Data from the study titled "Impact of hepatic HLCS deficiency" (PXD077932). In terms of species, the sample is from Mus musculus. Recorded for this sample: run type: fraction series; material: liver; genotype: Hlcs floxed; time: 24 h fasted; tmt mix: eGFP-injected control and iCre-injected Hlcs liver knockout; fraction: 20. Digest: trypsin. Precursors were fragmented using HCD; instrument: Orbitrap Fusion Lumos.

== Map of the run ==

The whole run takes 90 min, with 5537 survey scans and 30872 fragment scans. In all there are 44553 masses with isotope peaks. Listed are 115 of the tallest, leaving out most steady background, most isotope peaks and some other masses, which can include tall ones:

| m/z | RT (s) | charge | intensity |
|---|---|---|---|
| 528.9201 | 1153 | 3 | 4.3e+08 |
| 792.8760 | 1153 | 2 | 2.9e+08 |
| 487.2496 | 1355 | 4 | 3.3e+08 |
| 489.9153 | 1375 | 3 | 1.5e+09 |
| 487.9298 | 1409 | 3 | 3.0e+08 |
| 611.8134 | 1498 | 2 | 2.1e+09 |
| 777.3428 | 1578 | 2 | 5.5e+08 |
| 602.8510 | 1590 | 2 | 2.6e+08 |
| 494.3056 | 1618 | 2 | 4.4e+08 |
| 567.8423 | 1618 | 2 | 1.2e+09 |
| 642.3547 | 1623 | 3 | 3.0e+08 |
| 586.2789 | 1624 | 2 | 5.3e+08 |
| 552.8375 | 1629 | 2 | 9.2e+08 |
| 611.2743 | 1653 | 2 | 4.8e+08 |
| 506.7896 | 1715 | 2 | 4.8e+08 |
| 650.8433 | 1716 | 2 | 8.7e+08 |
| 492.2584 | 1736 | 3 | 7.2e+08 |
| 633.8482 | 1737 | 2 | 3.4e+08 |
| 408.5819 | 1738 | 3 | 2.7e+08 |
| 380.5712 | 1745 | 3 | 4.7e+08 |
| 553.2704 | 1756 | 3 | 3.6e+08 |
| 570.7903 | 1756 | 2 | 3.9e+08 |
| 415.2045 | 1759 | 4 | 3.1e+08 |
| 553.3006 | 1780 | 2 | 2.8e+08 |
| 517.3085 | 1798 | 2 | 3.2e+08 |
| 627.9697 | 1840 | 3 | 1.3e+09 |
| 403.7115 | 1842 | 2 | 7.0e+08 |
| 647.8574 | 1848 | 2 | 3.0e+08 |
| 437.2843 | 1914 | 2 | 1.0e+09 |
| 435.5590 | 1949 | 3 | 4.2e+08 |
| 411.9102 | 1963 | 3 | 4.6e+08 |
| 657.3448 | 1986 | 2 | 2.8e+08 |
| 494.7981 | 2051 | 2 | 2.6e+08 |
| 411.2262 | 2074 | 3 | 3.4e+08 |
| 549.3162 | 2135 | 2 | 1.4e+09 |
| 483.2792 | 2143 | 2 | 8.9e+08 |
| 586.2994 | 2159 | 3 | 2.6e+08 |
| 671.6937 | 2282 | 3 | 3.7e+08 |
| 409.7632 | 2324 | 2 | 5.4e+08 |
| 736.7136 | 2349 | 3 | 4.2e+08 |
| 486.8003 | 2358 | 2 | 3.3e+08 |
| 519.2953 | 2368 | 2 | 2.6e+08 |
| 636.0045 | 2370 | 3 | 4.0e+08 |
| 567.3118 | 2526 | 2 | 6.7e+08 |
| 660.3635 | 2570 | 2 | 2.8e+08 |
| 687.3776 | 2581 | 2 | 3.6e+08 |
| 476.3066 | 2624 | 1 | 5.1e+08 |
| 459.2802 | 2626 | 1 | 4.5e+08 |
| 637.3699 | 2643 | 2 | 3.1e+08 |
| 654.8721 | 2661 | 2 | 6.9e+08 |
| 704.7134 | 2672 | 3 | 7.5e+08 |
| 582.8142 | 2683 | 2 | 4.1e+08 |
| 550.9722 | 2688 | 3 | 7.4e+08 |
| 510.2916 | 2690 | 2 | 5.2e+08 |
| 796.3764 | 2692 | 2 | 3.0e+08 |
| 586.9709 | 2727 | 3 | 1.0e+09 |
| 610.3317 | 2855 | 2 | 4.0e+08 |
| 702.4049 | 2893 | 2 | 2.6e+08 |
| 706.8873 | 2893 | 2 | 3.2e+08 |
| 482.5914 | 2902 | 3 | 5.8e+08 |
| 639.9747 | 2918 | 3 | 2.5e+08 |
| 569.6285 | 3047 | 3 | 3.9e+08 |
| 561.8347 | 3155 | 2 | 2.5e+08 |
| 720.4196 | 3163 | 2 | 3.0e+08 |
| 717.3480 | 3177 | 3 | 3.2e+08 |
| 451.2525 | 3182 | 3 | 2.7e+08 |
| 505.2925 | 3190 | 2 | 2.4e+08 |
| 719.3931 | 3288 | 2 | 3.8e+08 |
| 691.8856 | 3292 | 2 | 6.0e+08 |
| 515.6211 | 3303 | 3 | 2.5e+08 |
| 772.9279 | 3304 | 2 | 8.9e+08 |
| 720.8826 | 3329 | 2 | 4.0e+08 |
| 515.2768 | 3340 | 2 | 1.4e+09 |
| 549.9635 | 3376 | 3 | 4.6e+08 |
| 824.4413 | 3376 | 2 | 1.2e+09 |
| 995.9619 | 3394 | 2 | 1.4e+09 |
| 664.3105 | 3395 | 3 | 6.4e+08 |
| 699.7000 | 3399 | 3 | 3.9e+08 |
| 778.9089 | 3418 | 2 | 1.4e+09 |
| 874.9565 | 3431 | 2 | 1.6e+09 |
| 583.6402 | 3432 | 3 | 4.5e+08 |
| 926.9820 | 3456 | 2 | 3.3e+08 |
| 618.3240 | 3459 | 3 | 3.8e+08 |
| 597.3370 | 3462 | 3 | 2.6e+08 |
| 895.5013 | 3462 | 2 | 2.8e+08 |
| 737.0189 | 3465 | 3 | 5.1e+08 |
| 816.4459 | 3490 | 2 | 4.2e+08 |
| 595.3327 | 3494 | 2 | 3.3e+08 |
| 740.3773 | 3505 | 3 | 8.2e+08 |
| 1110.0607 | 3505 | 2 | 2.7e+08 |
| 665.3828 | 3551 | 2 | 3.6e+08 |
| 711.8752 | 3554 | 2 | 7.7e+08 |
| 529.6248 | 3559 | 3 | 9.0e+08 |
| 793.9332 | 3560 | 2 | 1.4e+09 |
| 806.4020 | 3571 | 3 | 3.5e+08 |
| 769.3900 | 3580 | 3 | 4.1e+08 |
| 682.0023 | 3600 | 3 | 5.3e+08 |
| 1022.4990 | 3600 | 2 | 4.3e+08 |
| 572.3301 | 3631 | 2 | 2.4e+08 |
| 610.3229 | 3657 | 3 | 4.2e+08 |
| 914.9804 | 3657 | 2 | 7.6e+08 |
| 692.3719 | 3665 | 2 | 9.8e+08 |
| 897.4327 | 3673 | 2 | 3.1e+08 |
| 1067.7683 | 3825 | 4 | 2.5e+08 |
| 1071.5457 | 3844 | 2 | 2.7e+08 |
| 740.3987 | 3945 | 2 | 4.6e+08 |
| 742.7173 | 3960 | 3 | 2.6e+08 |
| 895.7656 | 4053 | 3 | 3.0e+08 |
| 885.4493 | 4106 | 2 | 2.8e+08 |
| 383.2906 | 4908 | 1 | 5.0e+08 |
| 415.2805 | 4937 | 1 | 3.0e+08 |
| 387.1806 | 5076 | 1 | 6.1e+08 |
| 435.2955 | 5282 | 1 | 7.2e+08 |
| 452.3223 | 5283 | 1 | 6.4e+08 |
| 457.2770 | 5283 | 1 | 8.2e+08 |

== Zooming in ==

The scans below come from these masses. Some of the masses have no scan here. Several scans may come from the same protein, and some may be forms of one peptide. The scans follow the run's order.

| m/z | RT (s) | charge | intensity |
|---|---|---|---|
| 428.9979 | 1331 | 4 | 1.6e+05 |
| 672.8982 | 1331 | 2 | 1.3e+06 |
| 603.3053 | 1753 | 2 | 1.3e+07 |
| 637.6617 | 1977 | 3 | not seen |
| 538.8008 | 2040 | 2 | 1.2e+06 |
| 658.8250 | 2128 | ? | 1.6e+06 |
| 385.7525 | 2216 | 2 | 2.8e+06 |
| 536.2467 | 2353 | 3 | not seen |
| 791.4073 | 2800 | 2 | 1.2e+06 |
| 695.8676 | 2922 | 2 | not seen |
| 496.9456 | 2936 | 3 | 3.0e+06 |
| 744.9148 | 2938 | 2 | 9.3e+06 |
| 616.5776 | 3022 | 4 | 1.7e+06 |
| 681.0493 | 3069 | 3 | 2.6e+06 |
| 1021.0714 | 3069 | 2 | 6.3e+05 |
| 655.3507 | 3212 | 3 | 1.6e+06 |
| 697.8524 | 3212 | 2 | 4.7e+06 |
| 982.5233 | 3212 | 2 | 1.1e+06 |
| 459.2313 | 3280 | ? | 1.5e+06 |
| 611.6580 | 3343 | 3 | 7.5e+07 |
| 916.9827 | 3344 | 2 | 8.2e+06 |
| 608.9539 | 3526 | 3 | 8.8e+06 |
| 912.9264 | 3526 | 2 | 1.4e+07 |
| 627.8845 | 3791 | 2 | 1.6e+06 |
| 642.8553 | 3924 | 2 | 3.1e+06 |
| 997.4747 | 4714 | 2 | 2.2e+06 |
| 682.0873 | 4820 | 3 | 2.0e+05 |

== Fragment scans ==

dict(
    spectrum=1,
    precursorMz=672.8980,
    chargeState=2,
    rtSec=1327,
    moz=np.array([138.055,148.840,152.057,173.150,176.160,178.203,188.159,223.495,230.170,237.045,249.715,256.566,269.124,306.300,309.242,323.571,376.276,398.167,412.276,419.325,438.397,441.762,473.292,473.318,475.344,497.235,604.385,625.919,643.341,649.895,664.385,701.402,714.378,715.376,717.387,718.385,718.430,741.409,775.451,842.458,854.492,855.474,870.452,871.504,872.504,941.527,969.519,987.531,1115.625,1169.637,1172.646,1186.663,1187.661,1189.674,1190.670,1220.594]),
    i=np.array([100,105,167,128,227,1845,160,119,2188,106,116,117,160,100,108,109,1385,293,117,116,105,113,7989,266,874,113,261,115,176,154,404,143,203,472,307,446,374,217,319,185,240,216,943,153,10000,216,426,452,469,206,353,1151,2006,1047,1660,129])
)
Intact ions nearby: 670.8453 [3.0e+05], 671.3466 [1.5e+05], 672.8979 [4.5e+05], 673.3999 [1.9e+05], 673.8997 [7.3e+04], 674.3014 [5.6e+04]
Candidate sequences:
1. K(+229.16)DPGNEVK(+229.16)	moderate
2. (+229.16)-KDPGNEVK(+229.16)	very low
Positional isomers that this scan does not fully resolve.
From: Enoyl-CoA delta isomerase 2 (Eci2, Q9WUR2)
Identified fragments under the best match: 230.170 cleaved tag; 269.124 PGN internal; 376.276 y1; 398.167 PGNE internal; 473.292 b2; 475.344 y2; 497.235 PGNEV internal; 604.385 y3; 664.385 parent-NH3++; 701.402 y4-NH3; 718.430 y4; 741.409 b5; 775.451 y5; 842.458 a6; 854.492 y6-H2O; 855.474 y6-NH3; 870.452 b6; 872.504 y6; 941.527 a7; 969.519 b7; 987.531 y7

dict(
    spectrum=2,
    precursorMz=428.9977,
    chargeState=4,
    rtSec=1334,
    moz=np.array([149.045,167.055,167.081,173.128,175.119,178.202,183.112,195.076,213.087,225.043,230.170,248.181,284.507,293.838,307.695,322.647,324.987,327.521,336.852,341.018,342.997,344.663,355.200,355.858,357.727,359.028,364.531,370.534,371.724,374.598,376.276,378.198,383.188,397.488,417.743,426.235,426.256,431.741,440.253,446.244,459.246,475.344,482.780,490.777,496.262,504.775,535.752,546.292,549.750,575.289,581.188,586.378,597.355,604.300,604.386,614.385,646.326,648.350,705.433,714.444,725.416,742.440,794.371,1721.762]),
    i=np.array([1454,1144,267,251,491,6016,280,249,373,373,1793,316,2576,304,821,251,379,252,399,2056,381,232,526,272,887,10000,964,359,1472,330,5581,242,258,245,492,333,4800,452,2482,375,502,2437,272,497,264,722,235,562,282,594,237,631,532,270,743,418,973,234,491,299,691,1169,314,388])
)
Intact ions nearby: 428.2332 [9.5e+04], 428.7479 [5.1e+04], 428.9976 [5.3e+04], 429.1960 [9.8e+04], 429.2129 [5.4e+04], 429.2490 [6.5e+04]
Candidate sequences:
1. (+229.16)-RVEQHETEVK(+229.16)	very high
From: Coiled-coil domain-containing protein 102A (Ccdc102a, Q3TMW1)
Identified fragments: 230.170 cleaved tag; 293.838 b5+++; 307.695 b3++; 336.852 b6+++; 370.534 b7+++; 371.724 b4++; 376.276 y1; 417.743 y5++; 431.741 b5-NH3++; 440.253 b5++; 475.344 y2; 496.262 b6-NH3++; 504.775 b6++; 546.292 b7-H2O++; 586.378 y3-H2O; 597.355 b3-NH3; 604.386 y3; 614.385 b3; 705.433 y4; 714.444 a4; 725.416 b4-NH3; 742.440 b4

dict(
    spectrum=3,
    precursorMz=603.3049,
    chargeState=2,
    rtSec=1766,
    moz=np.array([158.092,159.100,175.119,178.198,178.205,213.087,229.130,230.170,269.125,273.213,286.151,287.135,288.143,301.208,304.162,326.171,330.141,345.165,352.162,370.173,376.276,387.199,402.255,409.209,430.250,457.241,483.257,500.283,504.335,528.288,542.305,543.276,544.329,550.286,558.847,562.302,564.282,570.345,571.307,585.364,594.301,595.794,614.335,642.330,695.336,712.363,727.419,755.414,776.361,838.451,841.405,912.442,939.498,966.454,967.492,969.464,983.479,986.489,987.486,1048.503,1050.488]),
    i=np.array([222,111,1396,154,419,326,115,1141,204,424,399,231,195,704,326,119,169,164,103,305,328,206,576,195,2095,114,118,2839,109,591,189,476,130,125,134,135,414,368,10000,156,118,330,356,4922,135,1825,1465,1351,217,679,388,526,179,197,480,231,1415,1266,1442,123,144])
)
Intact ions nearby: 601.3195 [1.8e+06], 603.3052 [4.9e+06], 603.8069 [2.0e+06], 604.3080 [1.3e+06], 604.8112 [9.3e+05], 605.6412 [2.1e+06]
Candidate sequences:
1. (+229.16)-AEPDIM(+15.99)ER	very high
From: Peroxisomal sarcosine oxidase (Pipox, Q9D826)
Identified fragments: 158.092 y1-NH3; 175.119 y1; 230.170 cleaved tag; 273.213 a1; 286.151 y2-H2O; 287.135 y2-NH3; 301.208 b1; 304.162 y2; 326.171 PDI internal; 387.199 y3-CH4SO; 402.255 a2; 430.250 b2; 500.283 y4-CH4SO; 564.282 y4; 571.307 parent-CH4SO++; 594.301 parent-H2O++; 614.335 a4; 642.330 b4; 712.363 y6-CH4SO; 727.419 a5; 755.414 b5; 776.361 y6; 838.451 b6-CH4SO; 841.405 y7-CH4SO; 967.492 b7-CH4SO

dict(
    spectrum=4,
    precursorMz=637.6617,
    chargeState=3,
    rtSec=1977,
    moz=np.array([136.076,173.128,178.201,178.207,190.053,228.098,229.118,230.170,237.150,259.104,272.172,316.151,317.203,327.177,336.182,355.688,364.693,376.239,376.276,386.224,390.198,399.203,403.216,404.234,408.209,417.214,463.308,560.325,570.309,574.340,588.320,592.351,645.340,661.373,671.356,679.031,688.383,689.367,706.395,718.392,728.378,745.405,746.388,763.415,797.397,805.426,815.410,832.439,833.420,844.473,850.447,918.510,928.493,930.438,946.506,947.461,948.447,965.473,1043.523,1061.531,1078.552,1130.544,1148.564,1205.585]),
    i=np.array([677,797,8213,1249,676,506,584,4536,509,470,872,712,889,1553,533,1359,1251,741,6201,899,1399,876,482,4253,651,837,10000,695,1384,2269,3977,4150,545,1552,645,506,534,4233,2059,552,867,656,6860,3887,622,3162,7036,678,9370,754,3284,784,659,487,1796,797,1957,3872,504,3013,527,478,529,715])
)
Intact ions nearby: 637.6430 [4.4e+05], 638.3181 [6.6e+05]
Candidate sequences:
1. (+229.16)-SSPSTGSLDSGNESK(+229.16)	very high
From: Arf-GAP with coiled-coil, ANK repeat and PH domain-containing protein 2 (Acap2, Q6ZQK5)
Identified fragments: 229.118 LD internal; 230.170 cleaved tag; 259.104 SGN internal; 316.151 SLD internal; 317.203 b1; 376.239 a2; 376.276 y1; 386.224 b2-H2O; 404.234 b2; 417.214 y6-NH3++; 463.308 y2; 560.325 a4; 570.309 b4-H2O; 574.340 y3-H2O; 588.320 b4; 592.351 y3; 661.373 a5; 671.356 b5-H2O; 688.383 y4-H2O; 689.367 b5; 706.395 y4; 718.392 a6; 728.378 b6-H2O; 745.405 y5-H2O; 746.388 b6; 763.415 y5; 805.426 a7; 815.410 b7-H2O; 832.439 y6-H2O; 833.420 b7; 850.447 y6; 918.510 a8; 928.493 b8-H2O; 946.506 b8; 947.461 y7-H2O; 948.447 y7-NH3; 965.473 y7; 1043.523 b9-H2O; 1061.531 b9; 1078.552 y8; 1130.544 b10-H2O; 1148.564 b10; 1205.585 b11

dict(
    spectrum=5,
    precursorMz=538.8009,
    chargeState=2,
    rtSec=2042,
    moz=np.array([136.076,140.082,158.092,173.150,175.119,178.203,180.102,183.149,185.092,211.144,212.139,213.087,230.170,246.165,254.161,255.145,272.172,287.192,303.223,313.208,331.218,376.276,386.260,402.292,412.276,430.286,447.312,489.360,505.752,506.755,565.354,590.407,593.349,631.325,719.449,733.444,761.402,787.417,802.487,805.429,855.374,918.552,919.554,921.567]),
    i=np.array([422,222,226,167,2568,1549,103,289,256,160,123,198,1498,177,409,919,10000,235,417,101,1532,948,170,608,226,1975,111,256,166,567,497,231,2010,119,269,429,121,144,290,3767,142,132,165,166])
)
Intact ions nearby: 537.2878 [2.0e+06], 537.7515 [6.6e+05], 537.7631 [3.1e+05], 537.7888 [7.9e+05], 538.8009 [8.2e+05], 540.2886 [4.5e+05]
Candidate sequences:
1. (+229.16)-TVYPDPR	high
From: Alpha-ketoglutarate-dependent dioxygenase alkB homolog 3 (Alkbh3, Q8K1E6)
Identified fragments: 136.076 immonium Y; 158.092 y1-NH3; 175.119 y1; 185.092 PD-CO internal; 213.087 PD internal; 230.170 cleaved tag; 254.161 y2-H2O; 255.145 y2-NH3; 272.172 y2; 303.223 a1; 331.218 b1; 402.292 a2; 412.276 b2-H2O; 430.286 b2; 565.354 a3; 593.349 b3; 787.417 b5-H2O; 805.429 b5

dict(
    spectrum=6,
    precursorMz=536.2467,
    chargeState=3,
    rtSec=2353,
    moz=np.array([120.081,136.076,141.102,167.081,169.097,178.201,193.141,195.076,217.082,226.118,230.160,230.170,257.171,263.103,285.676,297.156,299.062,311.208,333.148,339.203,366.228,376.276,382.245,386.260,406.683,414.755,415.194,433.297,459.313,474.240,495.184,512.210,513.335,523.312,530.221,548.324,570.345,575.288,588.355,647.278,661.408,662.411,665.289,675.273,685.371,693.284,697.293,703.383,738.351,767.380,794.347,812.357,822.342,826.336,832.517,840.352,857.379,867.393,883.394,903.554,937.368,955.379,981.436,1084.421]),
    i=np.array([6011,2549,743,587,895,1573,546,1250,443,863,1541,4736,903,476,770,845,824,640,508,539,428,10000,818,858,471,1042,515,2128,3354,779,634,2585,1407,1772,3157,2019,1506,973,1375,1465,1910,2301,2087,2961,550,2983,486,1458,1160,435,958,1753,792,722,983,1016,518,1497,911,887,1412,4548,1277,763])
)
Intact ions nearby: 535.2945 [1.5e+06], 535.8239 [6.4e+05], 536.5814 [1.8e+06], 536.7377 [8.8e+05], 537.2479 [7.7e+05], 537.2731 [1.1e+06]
Candidate sequences:
1. EERDYFDEM(+15.99)K(+229.16)	very high
From: Sorting nexin-7 (Snx7, Q9CY18)
Identified fragments: 120.081 immonium F; 136.076 immonium Y; 230.170 cleaved tag; 263.103 FD internal; 376.276 y1; 415.194 b3; 459.313 y2-CH4SO; 512.210 b4-H2O; 523.312 y2; 530.221 b4; 588.355 y3-CH4SO; 665.289 a5; 675.273 b5-H2O; 693.284 b5; 703.383 y4-CH4SO; 767.380 y4; 812.357 a6; 822.342 b6-H2O; 840.352 b6; 937.368 b7-H2O; 955.379 b7; 1084.421 b8

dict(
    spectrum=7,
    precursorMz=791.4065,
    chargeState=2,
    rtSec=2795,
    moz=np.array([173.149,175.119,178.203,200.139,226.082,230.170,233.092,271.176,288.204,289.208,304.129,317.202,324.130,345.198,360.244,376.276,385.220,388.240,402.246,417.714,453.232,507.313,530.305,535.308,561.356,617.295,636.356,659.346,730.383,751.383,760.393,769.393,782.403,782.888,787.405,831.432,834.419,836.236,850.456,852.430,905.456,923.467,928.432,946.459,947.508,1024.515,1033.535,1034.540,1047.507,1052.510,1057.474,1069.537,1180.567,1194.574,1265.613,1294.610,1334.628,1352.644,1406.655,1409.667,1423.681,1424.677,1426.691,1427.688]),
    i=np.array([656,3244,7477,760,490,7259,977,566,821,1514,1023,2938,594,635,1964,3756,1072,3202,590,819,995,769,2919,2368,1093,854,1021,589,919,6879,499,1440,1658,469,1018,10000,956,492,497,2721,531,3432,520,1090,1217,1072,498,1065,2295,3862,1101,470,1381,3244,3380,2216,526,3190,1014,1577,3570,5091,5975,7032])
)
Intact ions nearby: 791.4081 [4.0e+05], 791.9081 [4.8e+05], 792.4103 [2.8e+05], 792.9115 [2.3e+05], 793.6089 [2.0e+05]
Candidate sequences:
1. (+229.16)-SAFTDTAEQNIR	very high
From: Sorting nexin-7 (Snx7, Q9CY18)
Identified fragments: 175.119 y1; 230.170 cleaved tag; 271.176 y2-NH3; 288.204 y2; 289.208 a1; 317.202 b1; 360.244 a2; 385.220 y3-NH3; 388.240 b2; 402.246 y3; 507.313 a3; 530.305 y4; 535.308 b3; 636.356 b4; 659.346 y5; 730.383 y6; 751.383 b5; 782.403 parent-H2O++; 782.888 parent-NH3++; 831.432 y7; 834.419 b6-H2O; 852.430 b6; 905.456 b7-H2O; 923.467 b7; 946.459 y8; 1024.515 a8; 1047.507 y9; 1052.510 b8; 1180.567 b9; 1194.574 y10; 1265.613 y11; 1294.610 b10

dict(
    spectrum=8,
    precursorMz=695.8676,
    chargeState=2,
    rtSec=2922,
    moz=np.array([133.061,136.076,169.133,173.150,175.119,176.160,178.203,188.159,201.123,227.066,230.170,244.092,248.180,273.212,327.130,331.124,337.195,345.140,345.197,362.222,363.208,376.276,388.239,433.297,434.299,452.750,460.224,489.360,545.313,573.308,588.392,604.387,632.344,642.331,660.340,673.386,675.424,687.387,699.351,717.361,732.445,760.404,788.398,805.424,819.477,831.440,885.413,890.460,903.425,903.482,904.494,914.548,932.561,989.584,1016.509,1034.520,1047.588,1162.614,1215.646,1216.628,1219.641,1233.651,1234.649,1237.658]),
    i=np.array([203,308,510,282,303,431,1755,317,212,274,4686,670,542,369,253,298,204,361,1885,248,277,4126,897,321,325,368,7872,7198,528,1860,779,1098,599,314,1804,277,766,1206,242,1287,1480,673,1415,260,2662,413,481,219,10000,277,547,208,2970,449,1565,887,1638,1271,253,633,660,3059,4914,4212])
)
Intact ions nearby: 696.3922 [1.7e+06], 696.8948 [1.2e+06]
Candidate sequences: no reliable match
Some peaks fit a peptide that may have been co-isolated: (+229.16)-DDLSGADIK(+229.16) [z=2] - 376.276 y1; 460.224 b2; 489.360 y2; 573.308 b3; 604.387 y3; 660.340 b4; 675.424 y4; 717.361 b5; 732.445 y5; 788.398 b6; 819.477 y6; 903.425 b7; 932.561 y7; 1016.509 b8; 1047.588 y8

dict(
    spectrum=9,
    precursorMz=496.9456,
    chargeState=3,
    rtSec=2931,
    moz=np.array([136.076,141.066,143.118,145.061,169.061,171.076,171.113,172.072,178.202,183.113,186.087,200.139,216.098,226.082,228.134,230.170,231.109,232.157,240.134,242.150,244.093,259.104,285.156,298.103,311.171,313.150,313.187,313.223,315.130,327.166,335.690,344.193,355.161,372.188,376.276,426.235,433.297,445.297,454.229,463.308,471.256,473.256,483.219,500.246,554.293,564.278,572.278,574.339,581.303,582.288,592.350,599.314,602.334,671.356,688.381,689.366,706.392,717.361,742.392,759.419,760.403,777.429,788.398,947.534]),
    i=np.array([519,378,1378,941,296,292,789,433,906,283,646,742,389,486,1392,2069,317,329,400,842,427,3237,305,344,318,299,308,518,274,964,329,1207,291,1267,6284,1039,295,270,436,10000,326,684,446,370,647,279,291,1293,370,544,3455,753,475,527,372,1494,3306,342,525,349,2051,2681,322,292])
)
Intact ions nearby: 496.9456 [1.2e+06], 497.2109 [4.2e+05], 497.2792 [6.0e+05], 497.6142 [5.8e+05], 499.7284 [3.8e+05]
Candidate sequences:
1. SGNIVAGIANESK(+229.16)	very high
From: GMP synthase [glutamine-hydrolyzing] (Gmps, Q3THK7)
Identified fragments: 143.118 VA-CO internal; 145.061 b2; 171.113 VA internal; 172.072 GN internal; 186.087 AN internal; 200.139 NI-CO internal; 216.098 NE-CO internal; 226.082 NE-H2O internal; 228.134 NI internal; 230.170 cleaved tag; 231.109 a3; 232.157 y2++; 242.150 AGI internal; 244.093 NE internal; 259.104 b3; 285.156 GNI internal; 313.187 AGIA internal; 315.130 ANE internal; 344.193 a4; 355.161 b4-NH3; 372.188 b4; 376.276 y1; 445.297 y2-H2O; 454.229 b5-NH3; 463.308 y2; 471.256 b5; 574.339 y3-H2O; 581.303 b7-H2O; 582.288 b7-NH3; 592.350 y3; 599.314 b7; 688.381 y4-H2O; 689.366 y4-NH3; 706.392 y4; 759.419 y5-H2O; 760.403 y5-NH3; 777.429 y5; 947.534 y7

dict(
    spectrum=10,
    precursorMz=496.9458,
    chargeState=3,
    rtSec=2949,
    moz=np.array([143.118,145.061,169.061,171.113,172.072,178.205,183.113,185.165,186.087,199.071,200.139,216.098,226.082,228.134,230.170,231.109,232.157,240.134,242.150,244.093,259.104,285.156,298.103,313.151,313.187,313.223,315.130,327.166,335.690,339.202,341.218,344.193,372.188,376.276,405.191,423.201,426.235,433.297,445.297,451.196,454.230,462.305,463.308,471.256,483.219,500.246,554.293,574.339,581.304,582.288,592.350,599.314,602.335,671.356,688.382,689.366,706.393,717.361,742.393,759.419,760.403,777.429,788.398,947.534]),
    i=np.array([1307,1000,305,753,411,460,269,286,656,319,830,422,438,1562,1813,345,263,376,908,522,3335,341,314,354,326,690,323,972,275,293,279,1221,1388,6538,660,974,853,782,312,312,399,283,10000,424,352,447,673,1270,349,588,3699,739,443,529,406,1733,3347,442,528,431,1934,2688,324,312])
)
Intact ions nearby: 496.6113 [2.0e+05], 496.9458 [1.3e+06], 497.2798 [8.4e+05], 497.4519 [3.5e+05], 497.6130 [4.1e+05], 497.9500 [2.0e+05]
Same precursor as scan 9 and at about the same time. The peaks in common include that scan's b7, y1, y2, y2++, y3, y4, y5 and y7.
Candidate sequences:
1. SGNIVAGIANESK(+229.16)	very high
From: GMP synthase [glutamine-hydrolyzing] (Gmps, Q3THK7)
Identified fragments: 143.118 VA-CO internal; 145.061 b2; 171.113 VA internal; 172.072 GN internal; 186.087 AN internal; 200.139 NI-CO internal; 216.098 NE-CO internal; 226.082 NE-H2O internal; 228.134 NI internal; 230.170 cleaved tag; 231.109 a3; 232.157 y2++; 242.150 AGI internal; 244.093 NE internal; 259.104 b3; 285.156 GNI internal; 313.187 AGIA internal; 315.130 ANE internal; 341.218 IVAG internal; 344.193 a4; 372.188 b4; 376.276 y1; 445.297 y2-H2O; 454.230 b5-NH3; 463.308 y2; 471.256 b5; 574.339 y3-H2O; 581.304 b7-H2O; 582.288 b7-NH3; 592.350 y3; 599.314 b7; 688.382 y4-H2O; 689.366 y4-NH3; 706.393 y4; 759.419 y5-H2O; 760.403 y5-NH3; 777.429 y5; 947.534 y7

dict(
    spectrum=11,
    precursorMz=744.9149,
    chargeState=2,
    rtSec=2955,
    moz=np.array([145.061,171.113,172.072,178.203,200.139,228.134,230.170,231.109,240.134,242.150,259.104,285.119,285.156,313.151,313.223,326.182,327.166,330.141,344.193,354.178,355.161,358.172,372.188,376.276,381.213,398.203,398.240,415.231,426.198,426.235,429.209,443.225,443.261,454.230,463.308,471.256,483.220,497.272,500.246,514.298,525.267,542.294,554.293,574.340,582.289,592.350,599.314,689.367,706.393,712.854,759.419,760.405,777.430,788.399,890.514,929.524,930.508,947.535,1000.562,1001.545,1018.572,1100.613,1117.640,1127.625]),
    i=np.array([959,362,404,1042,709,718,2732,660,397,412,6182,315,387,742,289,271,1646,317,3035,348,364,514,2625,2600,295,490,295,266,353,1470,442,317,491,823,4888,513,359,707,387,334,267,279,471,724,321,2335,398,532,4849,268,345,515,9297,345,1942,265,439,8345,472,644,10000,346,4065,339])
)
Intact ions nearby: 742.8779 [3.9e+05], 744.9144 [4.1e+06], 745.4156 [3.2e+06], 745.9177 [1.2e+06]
Same neutral mass as scan 9, in a different charge state and at about the same time. Shared peaks include that scan's b5, b7, y1, y2, y3, y4, y5 and y7.
Candidate sequences:
1. SGNIVAGIANESK(+229.16)	very high
From: GMP synthase [glutamine-hydrolyzing] (Gmps, Q3THK7)
Identified fragments: 145.061 b2; 171.113 VA internal; 172.072 GN internal; 200.139 NI-CO internal; 228.134 NI internal; 230.170 cleaved tag; 231.109 a3; 242.150 AGI internal; 259.104 b3; 285.156 GNI internal; 344.193 a4; 354.178 b4-H2O; 355.161 b4-NH3; 372.188 b4; 376.276 y1; 398.240 NIVA internal; 443.261 a5; 454.230 b5-NH3; 463.308 y2; 471.256 b5; 514.298 a6; 525.267 b6-NH3; 542.294 b6; 574.340 y3-H2O; 582.289 b7-NH3; 592.350 y3; 599.314 b7; 689.367 y4-NH3; 706.393 y4; 759.419 y5-H2O; 760.405 y5-NH3; 777.430 y5; 890.514 y6; 929.524 y7-H2O; 930.508 y7-NH3; 947.535 y7; 1000.562 y8-H2O; 1001.545 y8-NH3; 1018.572 y8; 1100.613 y9-NH3; 1117.640 y9

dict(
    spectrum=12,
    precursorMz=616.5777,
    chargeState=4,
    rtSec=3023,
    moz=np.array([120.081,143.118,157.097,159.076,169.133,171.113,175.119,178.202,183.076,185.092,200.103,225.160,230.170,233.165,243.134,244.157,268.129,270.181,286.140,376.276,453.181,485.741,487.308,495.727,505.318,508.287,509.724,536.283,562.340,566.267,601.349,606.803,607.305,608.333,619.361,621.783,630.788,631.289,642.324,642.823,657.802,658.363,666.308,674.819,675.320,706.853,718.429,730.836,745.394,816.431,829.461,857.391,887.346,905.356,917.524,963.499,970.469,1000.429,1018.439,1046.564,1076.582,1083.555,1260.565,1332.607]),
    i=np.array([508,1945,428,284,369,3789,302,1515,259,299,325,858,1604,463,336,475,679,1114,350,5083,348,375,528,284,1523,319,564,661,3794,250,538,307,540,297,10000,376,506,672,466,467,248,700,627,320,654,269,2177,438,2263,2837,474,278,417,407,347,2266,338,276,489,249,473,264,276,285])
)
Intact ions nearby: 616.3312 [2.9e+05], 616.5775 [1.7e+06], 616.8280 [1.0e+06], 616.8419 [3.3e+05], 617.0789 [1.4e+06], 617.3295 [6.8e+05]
Candidate sequences:
1. (+229.16)-AIEDGNLEEMEEEVRLK(+229.16) via the M+1 peak	low
From: SWI/SNF-related matrix-associated actin-dependent regulator of chromatin subfamily A member 2 (Smarca2, Q6DIC0), if the peptide is right
Identified fragments: 230.170 cleaved tag; 376.276 y1; 658.363 b4

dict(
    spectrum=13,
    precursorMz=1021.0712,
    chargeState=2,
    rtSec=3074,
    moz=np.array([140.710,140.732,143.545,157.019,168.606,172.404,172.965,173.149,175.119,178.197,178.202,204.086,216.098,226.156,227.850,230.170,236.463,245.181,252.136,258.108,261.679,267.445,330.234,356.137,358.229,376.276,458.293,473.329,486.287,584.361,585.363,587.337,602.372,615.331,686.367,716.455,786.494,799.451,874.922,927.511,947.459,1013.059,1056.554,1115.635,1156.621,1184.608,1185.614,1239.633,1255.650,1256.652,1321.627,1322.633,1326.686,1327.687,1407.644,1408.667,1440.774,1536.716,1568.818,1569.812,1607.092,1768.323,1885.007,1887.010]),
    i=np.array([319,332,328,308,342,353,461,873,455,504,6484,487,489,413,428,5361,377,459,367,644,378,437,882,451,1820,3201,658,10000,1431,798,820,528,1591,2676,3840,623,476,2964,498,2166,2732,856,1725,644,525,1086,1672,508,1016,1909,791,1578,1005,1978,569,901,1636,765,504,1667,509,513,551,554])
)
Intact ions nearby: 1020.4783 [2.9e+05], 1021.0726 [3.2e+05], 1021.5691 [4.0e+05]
Candidate sequences:
1. (+229.16)-QQEALQEQAALEPK(+229.16)	very high
From: CDK5 regulatory subunit-associated protein 3 (Cdk5rap3, Q99LM2)
Identified fragments: 230.170 cleaved tag; 258.108 QE internal; 330.234 a1; 358.229 b1; 376.276 y1; 458.293 a2; 473.329 y2; 486.287 b2; 584.361 y3-H2O; 587.337 a3; 602.372 y3; 615.331 b3; 686.367 b4; 786.494 y5; 799.451 b5; 927.511 b6; 1056.554 b7; 1156.621 a8; 1184.608 b8; 1255.650 b9; 1326.686 b10; 1568.818 b12

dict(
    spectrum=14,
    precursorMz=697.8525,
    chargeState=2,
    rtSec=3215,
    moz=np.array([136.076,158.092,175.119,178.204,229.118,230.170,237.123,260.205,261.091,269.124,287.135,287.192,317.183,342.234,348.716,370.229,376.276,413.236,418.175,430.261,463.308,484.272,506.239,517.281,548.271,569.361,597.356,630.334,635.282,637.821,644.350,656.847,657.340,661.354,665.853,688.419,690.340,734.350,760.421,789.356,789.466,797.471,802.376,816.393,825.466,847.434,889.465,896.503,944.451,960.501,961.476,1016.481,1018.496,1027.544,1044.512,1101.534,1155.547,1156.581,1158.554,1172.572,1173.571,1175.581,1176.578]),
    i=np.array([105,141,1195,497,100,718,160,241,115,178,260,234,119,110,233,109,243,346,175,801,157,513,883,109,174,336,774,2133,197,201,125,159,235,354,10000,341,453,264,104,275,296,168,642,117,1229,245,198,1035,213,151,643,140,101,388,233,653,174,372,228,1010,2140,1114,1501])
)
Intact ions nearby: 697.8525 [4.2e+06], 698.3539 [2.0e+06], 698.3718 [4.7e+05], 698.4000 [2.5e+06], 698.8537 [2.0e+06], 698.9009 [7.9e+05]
Candidate sequences:
1. (+229.16)-GM(+15.99)NIVEAMER	high
From: Peptidyl-prolyl cis-trans isomerase A (Ppia, P17742)
Identified fragments: 158.092 y1-NH3; 175.119 y1; 230.170 cleaved tag; 287.135 y2-NH3; 287.192 b1; 370.229 b2-CH4SO; 418.175 y3-NH3; 484.272 b3-CH4SO; 506.239 y4; 548.271 b3; 597.356 b4-CH4SO; 635.282 y5; 661.354 b4; 665.853 parent-CH4SO++; 734.350 y6; 760.421 b5; 825.466 b6-CH4SO; 847.434 y7; 889.465 b6; 896.503 b7-CH4SO; 944.451 y8-NH3; 960.501 b7; 961.476 y8; 1027.544 b8-CH4SO; 1044.512 y9-CH4SO; 1156.581 b9-CH4SO

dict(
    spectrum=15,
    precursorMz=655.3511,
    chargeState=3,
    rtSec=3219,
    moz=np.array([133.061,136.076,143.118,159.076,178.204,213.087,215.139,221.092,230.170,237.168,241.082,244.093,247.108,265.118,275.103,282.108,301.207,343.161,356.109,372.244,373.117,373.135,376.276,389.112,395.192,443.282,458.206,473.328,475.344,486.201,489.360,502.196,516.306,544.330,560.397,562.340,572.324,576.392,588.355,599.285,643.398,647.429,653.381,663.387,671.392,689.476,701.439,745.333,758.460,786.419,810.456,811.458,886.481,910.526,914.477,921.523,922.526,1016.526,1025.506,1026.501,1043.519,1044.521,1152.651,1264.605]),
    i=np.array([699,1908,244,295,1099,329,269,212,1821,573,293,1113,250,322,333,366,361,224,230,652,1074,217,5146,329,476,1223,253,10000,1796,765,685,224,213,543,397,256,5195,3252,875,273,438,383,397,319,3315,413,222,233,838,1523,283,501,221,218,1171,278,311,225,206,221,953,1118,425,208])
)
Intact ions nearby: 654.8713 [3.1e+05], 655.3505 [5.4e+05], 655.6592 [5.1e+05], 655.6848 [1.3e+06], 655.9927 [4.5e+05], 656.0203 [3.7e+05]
Candidate sequences:
1. (+229.16)-AAAEVN(+0.98)QEYGLDPK(+229.16)	very high
From: Fumarate hydratase, mitochondrial (Fh, P97807)
Identified fragments: 136.076 immonium Y; 213.087 DP internal; 221.092 YG internal; 230.170 cleaved tag; 237.168 y2++; 244.093 N(+0.98)Q internal; 301.207 b1; 343.161 VN(+0.98)Q internal; 372.244 b2; 373.135 N(+0.98)QE internal; 376.276 y1; 443.282 b3; 473.328 y2; 544.330 a4; 572.324 b4; 588.355 y3; 643.398 a5; 653.381 b5-H2O; 671.392 b5; 701.439 y4; 758.460 y5; 786.419 b6; 886.481 a7; 914.477 b7; 921.523 y6; 922.526 y6 isotope; 1025.506 b8-H2O; 1026.501 b8-NH3; 1043.519 b8; 1044.521 b8 isotope

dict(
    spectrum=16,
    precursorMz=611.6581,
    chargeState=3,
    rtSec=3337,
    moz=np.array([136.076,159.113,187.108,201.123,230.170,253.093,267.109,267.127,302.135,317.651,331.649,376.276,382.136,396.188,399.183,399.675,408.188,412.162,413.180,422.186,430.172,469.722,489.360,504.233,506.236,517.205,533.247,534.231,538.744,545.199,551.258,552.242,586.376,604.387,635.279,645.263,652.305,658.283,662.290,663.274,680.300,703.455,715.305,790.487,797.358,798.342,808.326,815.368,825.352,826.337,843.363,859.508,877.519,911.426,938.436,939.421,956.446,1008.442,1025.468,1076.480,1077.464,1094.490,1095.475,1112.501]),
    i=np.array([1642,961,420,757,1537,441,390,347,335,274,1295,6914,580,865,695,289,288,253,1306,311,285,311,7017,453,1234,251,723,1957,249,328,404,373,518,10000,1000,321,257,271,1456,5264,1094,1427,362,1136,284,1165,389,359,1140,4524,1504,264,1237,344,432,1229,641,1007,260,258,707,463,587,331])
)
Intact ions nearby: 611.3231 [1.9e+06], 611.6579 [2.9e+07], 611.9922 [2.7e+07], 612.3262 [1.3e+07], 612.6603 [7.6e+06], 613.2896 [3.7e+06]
Candidate sequences:
1. QGIDHEYLSSVDLK(+229.16)	very high
From: Peroxisomal sarcosine oxidase (Pipox, Q9D826)
Identified fragments: 136.076 immonium Y; 159.113 SV-CO internal; 187.108 SV internal; 201.123 LS internal; 230.170 cleaved tag; 253.093 DH internal; 267.109 HE internal; 267.127 b5-H2O++; 302.135 SVD internal; 331.649 b6-H2O++; 376.276 y1; 382.136 DHE internal; 396.188 b4-H2O; 412.162 HEY-H2O internal; 413.180 b7-H2O++; 422.186 b7++; 430.172 HEY internal; 469.722 b8-H2O++; 489.360 y2; 533.247 b5-H2O; 534.231 b5-NH3; 545.199 DHEY internal; 551.258 b5; 586.376 y3-H2O; 604.387 y3; 652.305 a6; 662.290 b6-H2O; 663.274 b6-NH3; 680.300 b6; 703.455 y4; 790.487 y5; 815.368 a7; 825.352 b7-H2O; 826.337 b7-NH3; 843.363 b7; 859.508 y6-H2O; 877.519 y6; 938.436 b8-H2O; 939.421 b8-NH3; 956.446 b8; 1025.468 b9-H2O; 1112.501 b10-H2O

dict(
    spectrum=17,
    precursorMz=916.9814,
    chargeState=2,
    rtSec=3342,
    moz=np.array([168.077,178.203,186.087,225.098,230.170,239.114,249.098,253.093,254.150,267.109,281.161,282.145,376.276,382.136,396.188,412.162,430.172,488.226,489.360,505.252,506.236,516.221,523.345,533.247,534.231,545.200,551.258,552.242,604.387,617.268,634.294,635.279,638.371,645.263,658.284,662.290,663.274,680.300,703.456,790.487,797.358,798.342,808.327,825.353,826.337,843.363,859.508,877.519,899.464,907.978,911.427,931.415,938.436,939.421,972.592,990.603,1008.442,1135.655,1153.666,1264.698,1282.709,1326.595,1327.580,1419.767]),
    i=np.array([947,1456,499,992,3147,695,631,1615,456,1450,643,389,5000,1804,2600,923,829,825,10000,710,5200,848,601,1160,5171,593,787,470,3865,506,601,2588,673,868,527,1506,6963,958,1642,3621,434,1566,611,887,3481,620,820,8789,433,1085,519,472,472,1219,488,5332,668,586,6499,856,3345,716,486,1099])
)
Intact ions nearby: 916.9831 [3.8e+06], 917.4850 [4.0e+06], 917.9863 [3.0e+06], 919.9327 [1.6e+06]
Same neutral mass as scan 16, in a different charge state and at about the same time. The peaks in common include scan 16's b6, b7, y1, y2, y3, y4, y5 and y6.
Candidate sequences:
1. QGIDHEYLSSVDLK(+229.16)	very high
From: Peroxisomal sarcosine oxidase (Pipox, Q9D826)
Identified fragments: 168.077 b2-H2O; 186.087 b2; 225.098 DH-CO internal; 230.170 cleaved tag; 239.114 HE-CO internal; 249.098 HE-H2O internal; 253.093 DH internal; 267.109 HE internal; 281.161 b3-H2O; 282.145 b3-NH3; 376.276 y1; 382.136 DHE internal; 396.188 b4-H2O; 412.162 HEY-H2O internal; 430.172 HEY internal; 489.360 y2; 533.247 b5-H2O; 534.231 b5-NH3; 545.200 DHEY internal; 551.258 b5; 604.387 y3; 662.290 b6-H2O; 663.274 b6-NH3; 680.300 b6; 703.456 y4; 790.487 y5; 825.353 b7-H2O; 826.337 b7-NH3; 843.363 b7; 859.508 y6-H2O; 877.519 y6; 907.978 parent-H2O++; 938.436 b8-H2O; 939.421 b8-NH3; 972.592 y7-H2O; 990.603 y7; 1135.655 y8-H2O; 1153.666 y8; 1264.698 y9-H2O; 1282.709 y9; 1326.595 b12-H2O; 1327.580 b12-NH3; 1419.767 y10

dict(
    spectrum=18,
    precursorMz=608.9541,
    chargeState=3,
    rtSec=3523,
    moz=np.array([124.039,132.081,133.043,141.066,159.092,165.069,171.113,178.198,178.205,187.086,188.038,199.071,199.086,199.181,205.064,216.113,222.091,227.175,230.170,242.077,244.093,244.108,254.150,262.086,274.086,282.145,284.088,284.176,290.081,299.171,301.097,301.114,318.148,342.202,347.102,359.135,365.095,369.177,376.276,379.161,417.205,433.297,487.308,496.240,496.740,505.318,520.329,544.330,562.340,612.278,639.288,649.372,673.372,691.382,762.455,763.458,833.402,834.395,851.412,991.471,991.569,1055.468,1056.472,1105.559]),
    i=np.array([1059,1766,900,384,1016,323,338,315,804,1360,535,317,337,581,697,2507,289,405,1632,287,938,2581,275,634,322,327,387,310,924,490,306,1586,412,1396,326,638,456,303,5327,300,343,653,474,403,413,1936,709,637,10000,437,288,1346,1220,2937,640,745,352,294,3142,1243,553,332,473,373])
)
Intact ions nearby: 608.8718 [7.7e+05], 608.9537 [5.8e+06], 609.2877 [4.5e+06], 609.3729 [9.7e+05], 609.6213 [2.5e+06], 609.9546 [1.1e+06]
Candidate sequences:
1. GWDQGLLGM(+15.99)C(+57.02)EGEK(+229.16)	very high
From: Peptidyl-prolyl cis-trans isomerase FKBP2 (Fkbp2, P45878)
Identified fragments: 133.043 immonium C(cam); 159.092 immonium W; 171.113 GL internal; 199.181 LL-CO internal; 205.064 GM(+15.99) internal; 216.113 a2; 227.175 LL internal; 230.170 cleaved tag; 244.093 DQ internal; 244.108 b2; 262.086 C(+57.02)E-CO internal; 290.081 C(+57.02)E internal; 299.171 QGL internal; 301.114 DQG internal; 318.148 LGM(+15.99) internal; 347.102 C(+57.02)EG internal; 359.135 b3; 365.095 GM(+15.99)C(+57.02) internal; 376.276 y1; 417.205 y5-H2O++; 487.308 y2-H2O; 505.318 y2; 544.330 y3-H2O; 562.340 y3; 639.288 b6-H2O; 673.372 y4-H2O; 691.382 y4; 833.402 y5-H2O; 851.412 y5; 991.471 y7-CH4SO; 1055.468 y7

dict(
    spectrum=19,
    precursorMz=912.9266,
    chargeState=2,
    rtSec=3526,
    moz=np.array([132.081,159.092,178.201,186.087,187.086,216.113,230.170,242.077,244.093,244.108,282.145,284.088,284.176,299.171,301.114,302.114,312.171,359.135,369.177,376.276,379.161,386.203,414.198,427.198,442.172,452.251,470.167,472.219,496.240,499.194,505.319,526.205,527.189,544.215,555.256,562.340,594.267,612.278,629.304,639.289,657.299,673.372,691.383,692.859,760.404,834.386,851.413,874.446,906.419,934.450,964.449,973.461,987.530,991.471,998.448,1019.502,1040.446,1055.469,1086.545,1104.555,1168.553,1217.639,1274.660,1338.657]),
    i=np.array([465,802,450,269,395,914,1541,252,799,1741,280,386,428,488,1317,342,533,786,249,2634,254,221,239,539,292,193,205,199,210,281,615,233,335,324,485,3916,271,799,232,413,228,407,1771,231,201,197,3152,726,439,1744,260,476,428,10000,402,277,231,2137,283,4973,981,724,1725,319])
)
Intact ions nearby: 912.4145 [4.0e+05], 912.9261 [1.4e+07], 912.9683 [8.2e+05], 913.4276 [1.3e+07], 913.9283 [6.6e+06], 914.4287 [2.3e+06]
The same neutral mass as scan 18, in a different charge state and at about the same time. Shared peaks include that scan's b2, b3, y1, y2, y3, y4, y5 and y7.
Candidate sequences:
1. GWDQGLLGM(+15.99)C(+57.02)EGEK(+229.16)	very high
From: Peptidyl-prolyl cis-trans isomerase FKBP2 (Fkbp2, P45878)
Identified fragments: 159.092 immonium W; 216.113 a2; 230.170 cleaved tag; 244.108 b2; 299.171 QGL internal; 301.114 DQG internal; 359.135 b3; 376.276 y1; 414.198 DQGL internal; 470.167 b4-NH3; 505.319 y2; 526.205 b5-H2O; 527.189 b5-NH3; 544.215 b5; 562.340 y3; 629.304 a6; 639.289 b6-H2O; 657.299 b6; 673.372 y4-H2O; 691.383 y4; 834.386 y5-NH3; 851.413 y5; 934.450 y6-CH4SO; 991.471 y7-CH4SO; 998.448 y6; 1055.469 y7; 1104.555 y8-CH4SO; 1168.553 y8; 1217.639 y9-CH4SO; 1274.660 y10-CH4SO; 1338.657 y10

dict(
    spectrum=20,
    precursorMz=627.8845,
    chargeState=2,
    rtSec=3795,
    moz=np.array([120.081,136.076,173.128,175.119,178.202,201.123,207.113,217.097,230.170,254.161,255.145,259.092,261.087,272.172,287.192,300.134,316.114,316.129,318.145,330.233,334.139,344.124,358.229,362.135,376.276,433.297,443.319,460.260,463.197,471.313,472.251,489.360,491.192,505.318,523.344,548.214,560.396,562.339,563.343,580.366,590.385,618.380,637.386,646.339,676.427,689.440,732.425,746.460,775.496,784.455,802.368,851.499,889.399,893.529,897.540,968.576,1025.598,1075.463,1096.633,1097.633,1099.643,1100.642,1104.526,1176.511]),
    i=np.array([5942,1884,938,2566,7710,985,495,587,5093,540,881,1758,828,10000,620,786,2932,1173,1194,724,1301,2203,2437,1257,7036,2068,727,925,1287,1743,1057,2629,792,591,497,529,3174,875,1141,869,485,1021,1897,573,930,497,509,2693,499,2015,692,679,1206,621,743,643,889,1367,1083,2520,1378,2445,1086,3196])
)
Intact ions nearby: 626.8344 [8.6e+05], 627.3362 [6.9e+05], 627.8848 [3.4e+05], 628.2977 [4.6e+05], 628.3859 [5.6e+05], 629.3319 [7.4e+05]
Candidate sequences:
1. (+229.16)-GAIFGGFK(+229.16)	very high
From: Alcohol dehydrogenase 1 (Adh1, P00329)
Identified fragments: 120.081 immonium F; 230.170 cleaved tag; 287.192 b1; 330.233 a2; 358.229 b2; 376.276 y1; 443.319 a3; 471.313 b3; 523.344 y2; 563.343 y3-NH3; 580.366 y3; 590.385 a4; 618.380 b4; 637.386 y4; 732.425 b6; 784.455 y5; 897.540 y6; 968.576 y7

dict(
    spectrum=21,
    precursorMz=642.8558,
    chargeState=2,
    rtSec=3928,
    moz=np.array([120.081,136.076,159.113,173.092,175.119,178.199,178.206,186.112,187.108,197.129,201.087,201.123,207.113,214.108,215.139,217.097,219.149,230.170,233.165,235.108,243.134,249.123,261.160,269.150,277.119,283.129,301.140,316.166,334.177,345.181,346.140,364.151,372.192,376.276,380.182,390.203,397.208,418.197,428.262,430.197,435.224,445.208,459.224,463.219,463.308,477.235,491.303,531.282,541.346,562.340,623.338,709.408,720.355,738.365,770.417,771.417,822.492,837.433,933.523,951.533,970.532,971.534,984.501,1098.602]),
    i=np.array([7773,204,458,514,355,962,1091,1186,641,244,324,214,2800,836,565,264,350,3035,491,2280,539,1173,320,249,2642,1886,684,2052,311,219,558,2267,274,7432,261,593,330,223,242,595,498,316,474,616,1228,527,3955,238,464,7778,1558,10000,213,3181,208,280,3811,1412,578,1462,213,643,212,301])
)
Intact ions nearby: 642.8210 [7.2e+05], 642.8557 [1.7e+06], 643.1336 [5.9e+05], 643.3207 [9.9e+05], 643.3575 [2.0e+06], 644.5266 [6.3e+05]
Candidate sequences:
1. VSFELFADK(+229.16)	very high
From: Peptidyl-prolyl cis-trans isomerase A (Ppia, P17742)
Identified fragments: 120.081 immonium F; 159.113 a2; 187.108 b2; 207.113 SF-CO internal; 215.139 EL-CO internal; 217.097 SF-H2O internal; 230.170 cleaved tag; 233.165 LF-CO internal; 235.108 SF internal; 243.134 EL internal; 249.123 FE-CO internal; 261.160 LF internal; 277.119 FE internal; 316.166 b3-H2O; 334.177 b3; 346.140 SFE-H2O internal; 364.151 SFE internal; 372.192 FEL-H2O internal; 376.276 y1; 390.203 FEL internal; 435.224 a4; 445.208 b4-H2O; 463.219 b4; 477.235 SFEL internal; 491.303 y2; 562.340 y3; 709.408 y4; 822.492 y5; 933.523 y6-H2O; 951.533 y6; 1098.602 y7

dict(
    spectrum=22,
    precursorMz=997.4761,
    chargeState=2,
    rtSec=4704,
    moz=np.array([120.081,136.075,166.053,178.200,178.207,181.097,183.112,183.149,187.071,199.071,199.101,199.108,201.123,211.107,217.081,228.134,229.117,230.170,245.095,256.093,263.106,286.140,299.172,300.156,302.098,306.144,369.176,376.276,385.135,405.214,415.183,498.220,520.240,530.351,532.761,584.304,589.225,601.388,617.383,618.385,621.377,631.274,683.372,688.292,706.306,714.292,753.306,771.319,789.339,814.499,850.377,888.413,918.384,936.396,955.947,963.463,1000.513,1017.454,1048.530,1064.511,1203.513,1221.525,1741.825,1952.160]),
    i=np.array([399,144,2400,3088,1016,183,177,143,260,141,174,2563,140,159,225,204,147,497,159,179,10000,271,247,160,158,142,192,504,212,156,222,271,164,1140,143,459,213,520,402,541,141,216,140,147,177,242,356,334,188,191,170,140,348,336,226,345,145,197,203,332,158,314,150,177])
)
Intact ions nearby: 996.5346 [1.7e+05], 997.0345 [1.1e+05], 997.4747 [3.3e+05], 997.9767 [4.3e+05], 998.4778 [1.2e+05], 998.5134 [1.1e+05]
Candidate sequences: not identified

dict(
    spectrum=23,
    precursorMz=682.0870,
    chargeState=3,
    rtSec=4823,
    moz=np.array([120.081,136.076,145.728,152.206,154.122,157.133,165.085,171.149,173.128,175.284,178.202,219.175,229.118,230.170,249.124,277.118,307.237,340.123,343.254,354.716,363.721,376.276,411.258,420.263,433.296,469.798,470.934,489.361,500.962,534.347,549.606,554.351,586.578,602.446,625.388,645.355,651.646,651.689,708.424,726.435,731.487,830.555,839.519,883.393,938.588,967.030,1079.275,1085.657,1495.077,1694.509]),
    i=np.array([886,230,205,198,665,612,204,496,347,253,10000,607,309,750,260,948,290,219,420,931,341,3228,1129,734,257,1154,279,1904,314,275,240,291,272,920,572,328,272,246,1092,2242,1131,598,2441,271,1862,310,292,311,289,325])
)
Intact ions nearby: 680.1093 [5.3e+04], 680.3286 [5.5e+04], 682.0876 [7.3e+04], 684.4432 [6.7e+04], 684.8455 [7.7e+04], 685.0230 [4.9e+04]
Candidate sequences:
1. (+229.16)-IPGGATLVFEVELLK(+229.16)	very high
From: Peptidyl-prolyl cis-trans isomerase FKBP2 (Fkbp2, P45878)
Identified fragments: 120.081 immonium F; 229.118 EV internal; 230.170 cleaved tag; 249.124 FE-CO internal; 277.118 FE internal; 343.254 b1; 376.276 y1; 489.361 y2; 554.351 b4; 602.446 y3; 625.388 b5; 708.424 b6-H2O; 726.435 b6; 731.487 y4; 830.555 y5; 839.519 b7; 938.588 b8; 1085.657 b9

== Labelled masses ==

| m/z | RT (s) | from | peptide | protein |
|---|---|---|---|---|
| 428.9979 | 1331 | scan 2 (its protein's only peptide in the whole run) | (+229.16)-RVEQHETEVK(+229.16) | Ccdc102a (rests on one peptide) |
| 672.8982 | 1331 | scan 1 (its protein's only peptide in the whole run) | K(+229.16)DPGNEVK(+229.16) (site uncertain) | Eci2 (rests on one peptide) |
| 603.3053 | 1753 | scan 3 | (+229.16)-AEPDIM(+15.99)ER | Pipox |
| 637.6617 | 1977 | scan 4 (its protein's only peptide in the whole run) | (+229.16)-SSPSTGSLDSGNESK(+229.16) | Acap2 (rests on one peptide) |
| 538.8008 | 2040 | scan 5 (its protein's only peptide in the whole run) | (+229.16)-TVYPDPR | Alkbh3 (rests on one peptide) |
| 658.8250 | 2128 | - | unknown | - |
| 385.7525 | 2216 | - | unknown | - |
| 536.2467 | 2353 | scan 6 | EERDYFDEM(+15.99)K(+229.16) | Snx7 |
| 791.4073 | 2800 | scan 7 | (+229.16)-SAFTDTAEQNIR | Snx7 |
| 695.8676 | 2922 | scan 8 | unknown | - |
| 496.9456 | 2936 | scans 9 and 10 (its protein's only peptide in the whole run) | SGNIVAGIANESK(+229.16) | Gmps (rests on one peptide) |
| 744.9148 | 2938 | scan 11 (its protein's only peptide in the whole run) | SGNIVAGIANESK(+229.16) | Gmps (rests on one peptide) |
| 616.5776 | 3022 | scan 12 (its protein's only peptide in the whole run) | (+229.16)-AIEDGNLEEMEEEVRLK(+229.16) via the M+1 peak (only a guess) | Smarca2, if the peptide is right (rests on one peptide) |
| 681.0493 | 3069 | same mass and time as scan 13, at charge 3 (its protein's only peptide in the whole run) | (+229.16)-QQEALQEQAALEPK(+229.16) | Cdk5rap3 (rests on one peptide) |
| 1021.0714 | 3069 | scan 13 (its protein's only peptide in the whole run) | (+229.16)-QQEALQEQAALEPK(+229.16) | Cdk5rap3 (rests on one peptide) |
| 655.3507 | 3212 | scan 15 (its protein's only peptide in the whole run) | (+229.16)-AAAEVN(+0.98)QEYGLDPK(+229.16) | Fh (rests on one peptide) |
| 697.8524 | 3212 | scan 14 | (+229.16)-GM(+15.99)NIVEAMER | Ppia |
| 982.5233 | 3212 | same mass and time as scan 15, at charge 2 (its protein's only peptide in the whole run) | (+229.16)-AAAEVN(+0.98)QEYGLDPK(+229.16) | Fh (rests on one peptide) |
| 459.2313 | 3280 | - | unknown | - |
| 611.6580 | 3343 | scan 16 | QGIDHEYLSSVDLK(+229.16) | Pipox |
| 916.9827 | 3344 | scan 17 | QGIDHEYLSSVDLK(+229.16) | Pipox |
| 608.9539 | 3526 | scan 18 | GWDQGLLGM(+15.99)C(+57.02)EGEK(+229.16) | Fkbp2 |
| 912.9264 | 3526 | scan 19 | GWDQGLLGM(+15.99)C(+57.02)EGEK(+229.16) | Fkbp2 |
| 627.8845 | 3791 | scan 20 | (+229.16)-GAIFGGFK(+229.16) | Adh1 |
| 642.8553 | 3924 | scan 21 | VSFELFADK(+229.16) | Ppia |
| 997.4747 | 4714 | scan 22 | unknown | - |
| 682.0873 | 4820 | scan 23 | (+229.16)-IPGGATLVFEVELLK(+229.16) | Fkbp2 |

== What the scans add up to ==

- Scans 3, 16 and 17: 2 peptides of Peroxisomal sarcosine oxidase (Pipox, Q9D826). These scans cover residues 113-126 and 311-318 of its 390 residues.
- Scans 6 and 7: 2 peptides of Sorting nexin-7 (Snx7, Q9CY18). These scans cover residues 213-222 and 347-358 of its 387 residues.
- Scans 14 and 21: 2 peptides of Peptidyl-prolyl cis-trans isomerase A (Ppia, P17742). These scans cover residues 20-28 and 135-144 of its 164 residues.
- Scans 18, 19 and 23: 2 peptides of Peptidyl-prolyl cis-trans isomerase FKBP2 (Fkbp2, P45878). These scans cover residues 86-99 and 119-133 of its 140 residues.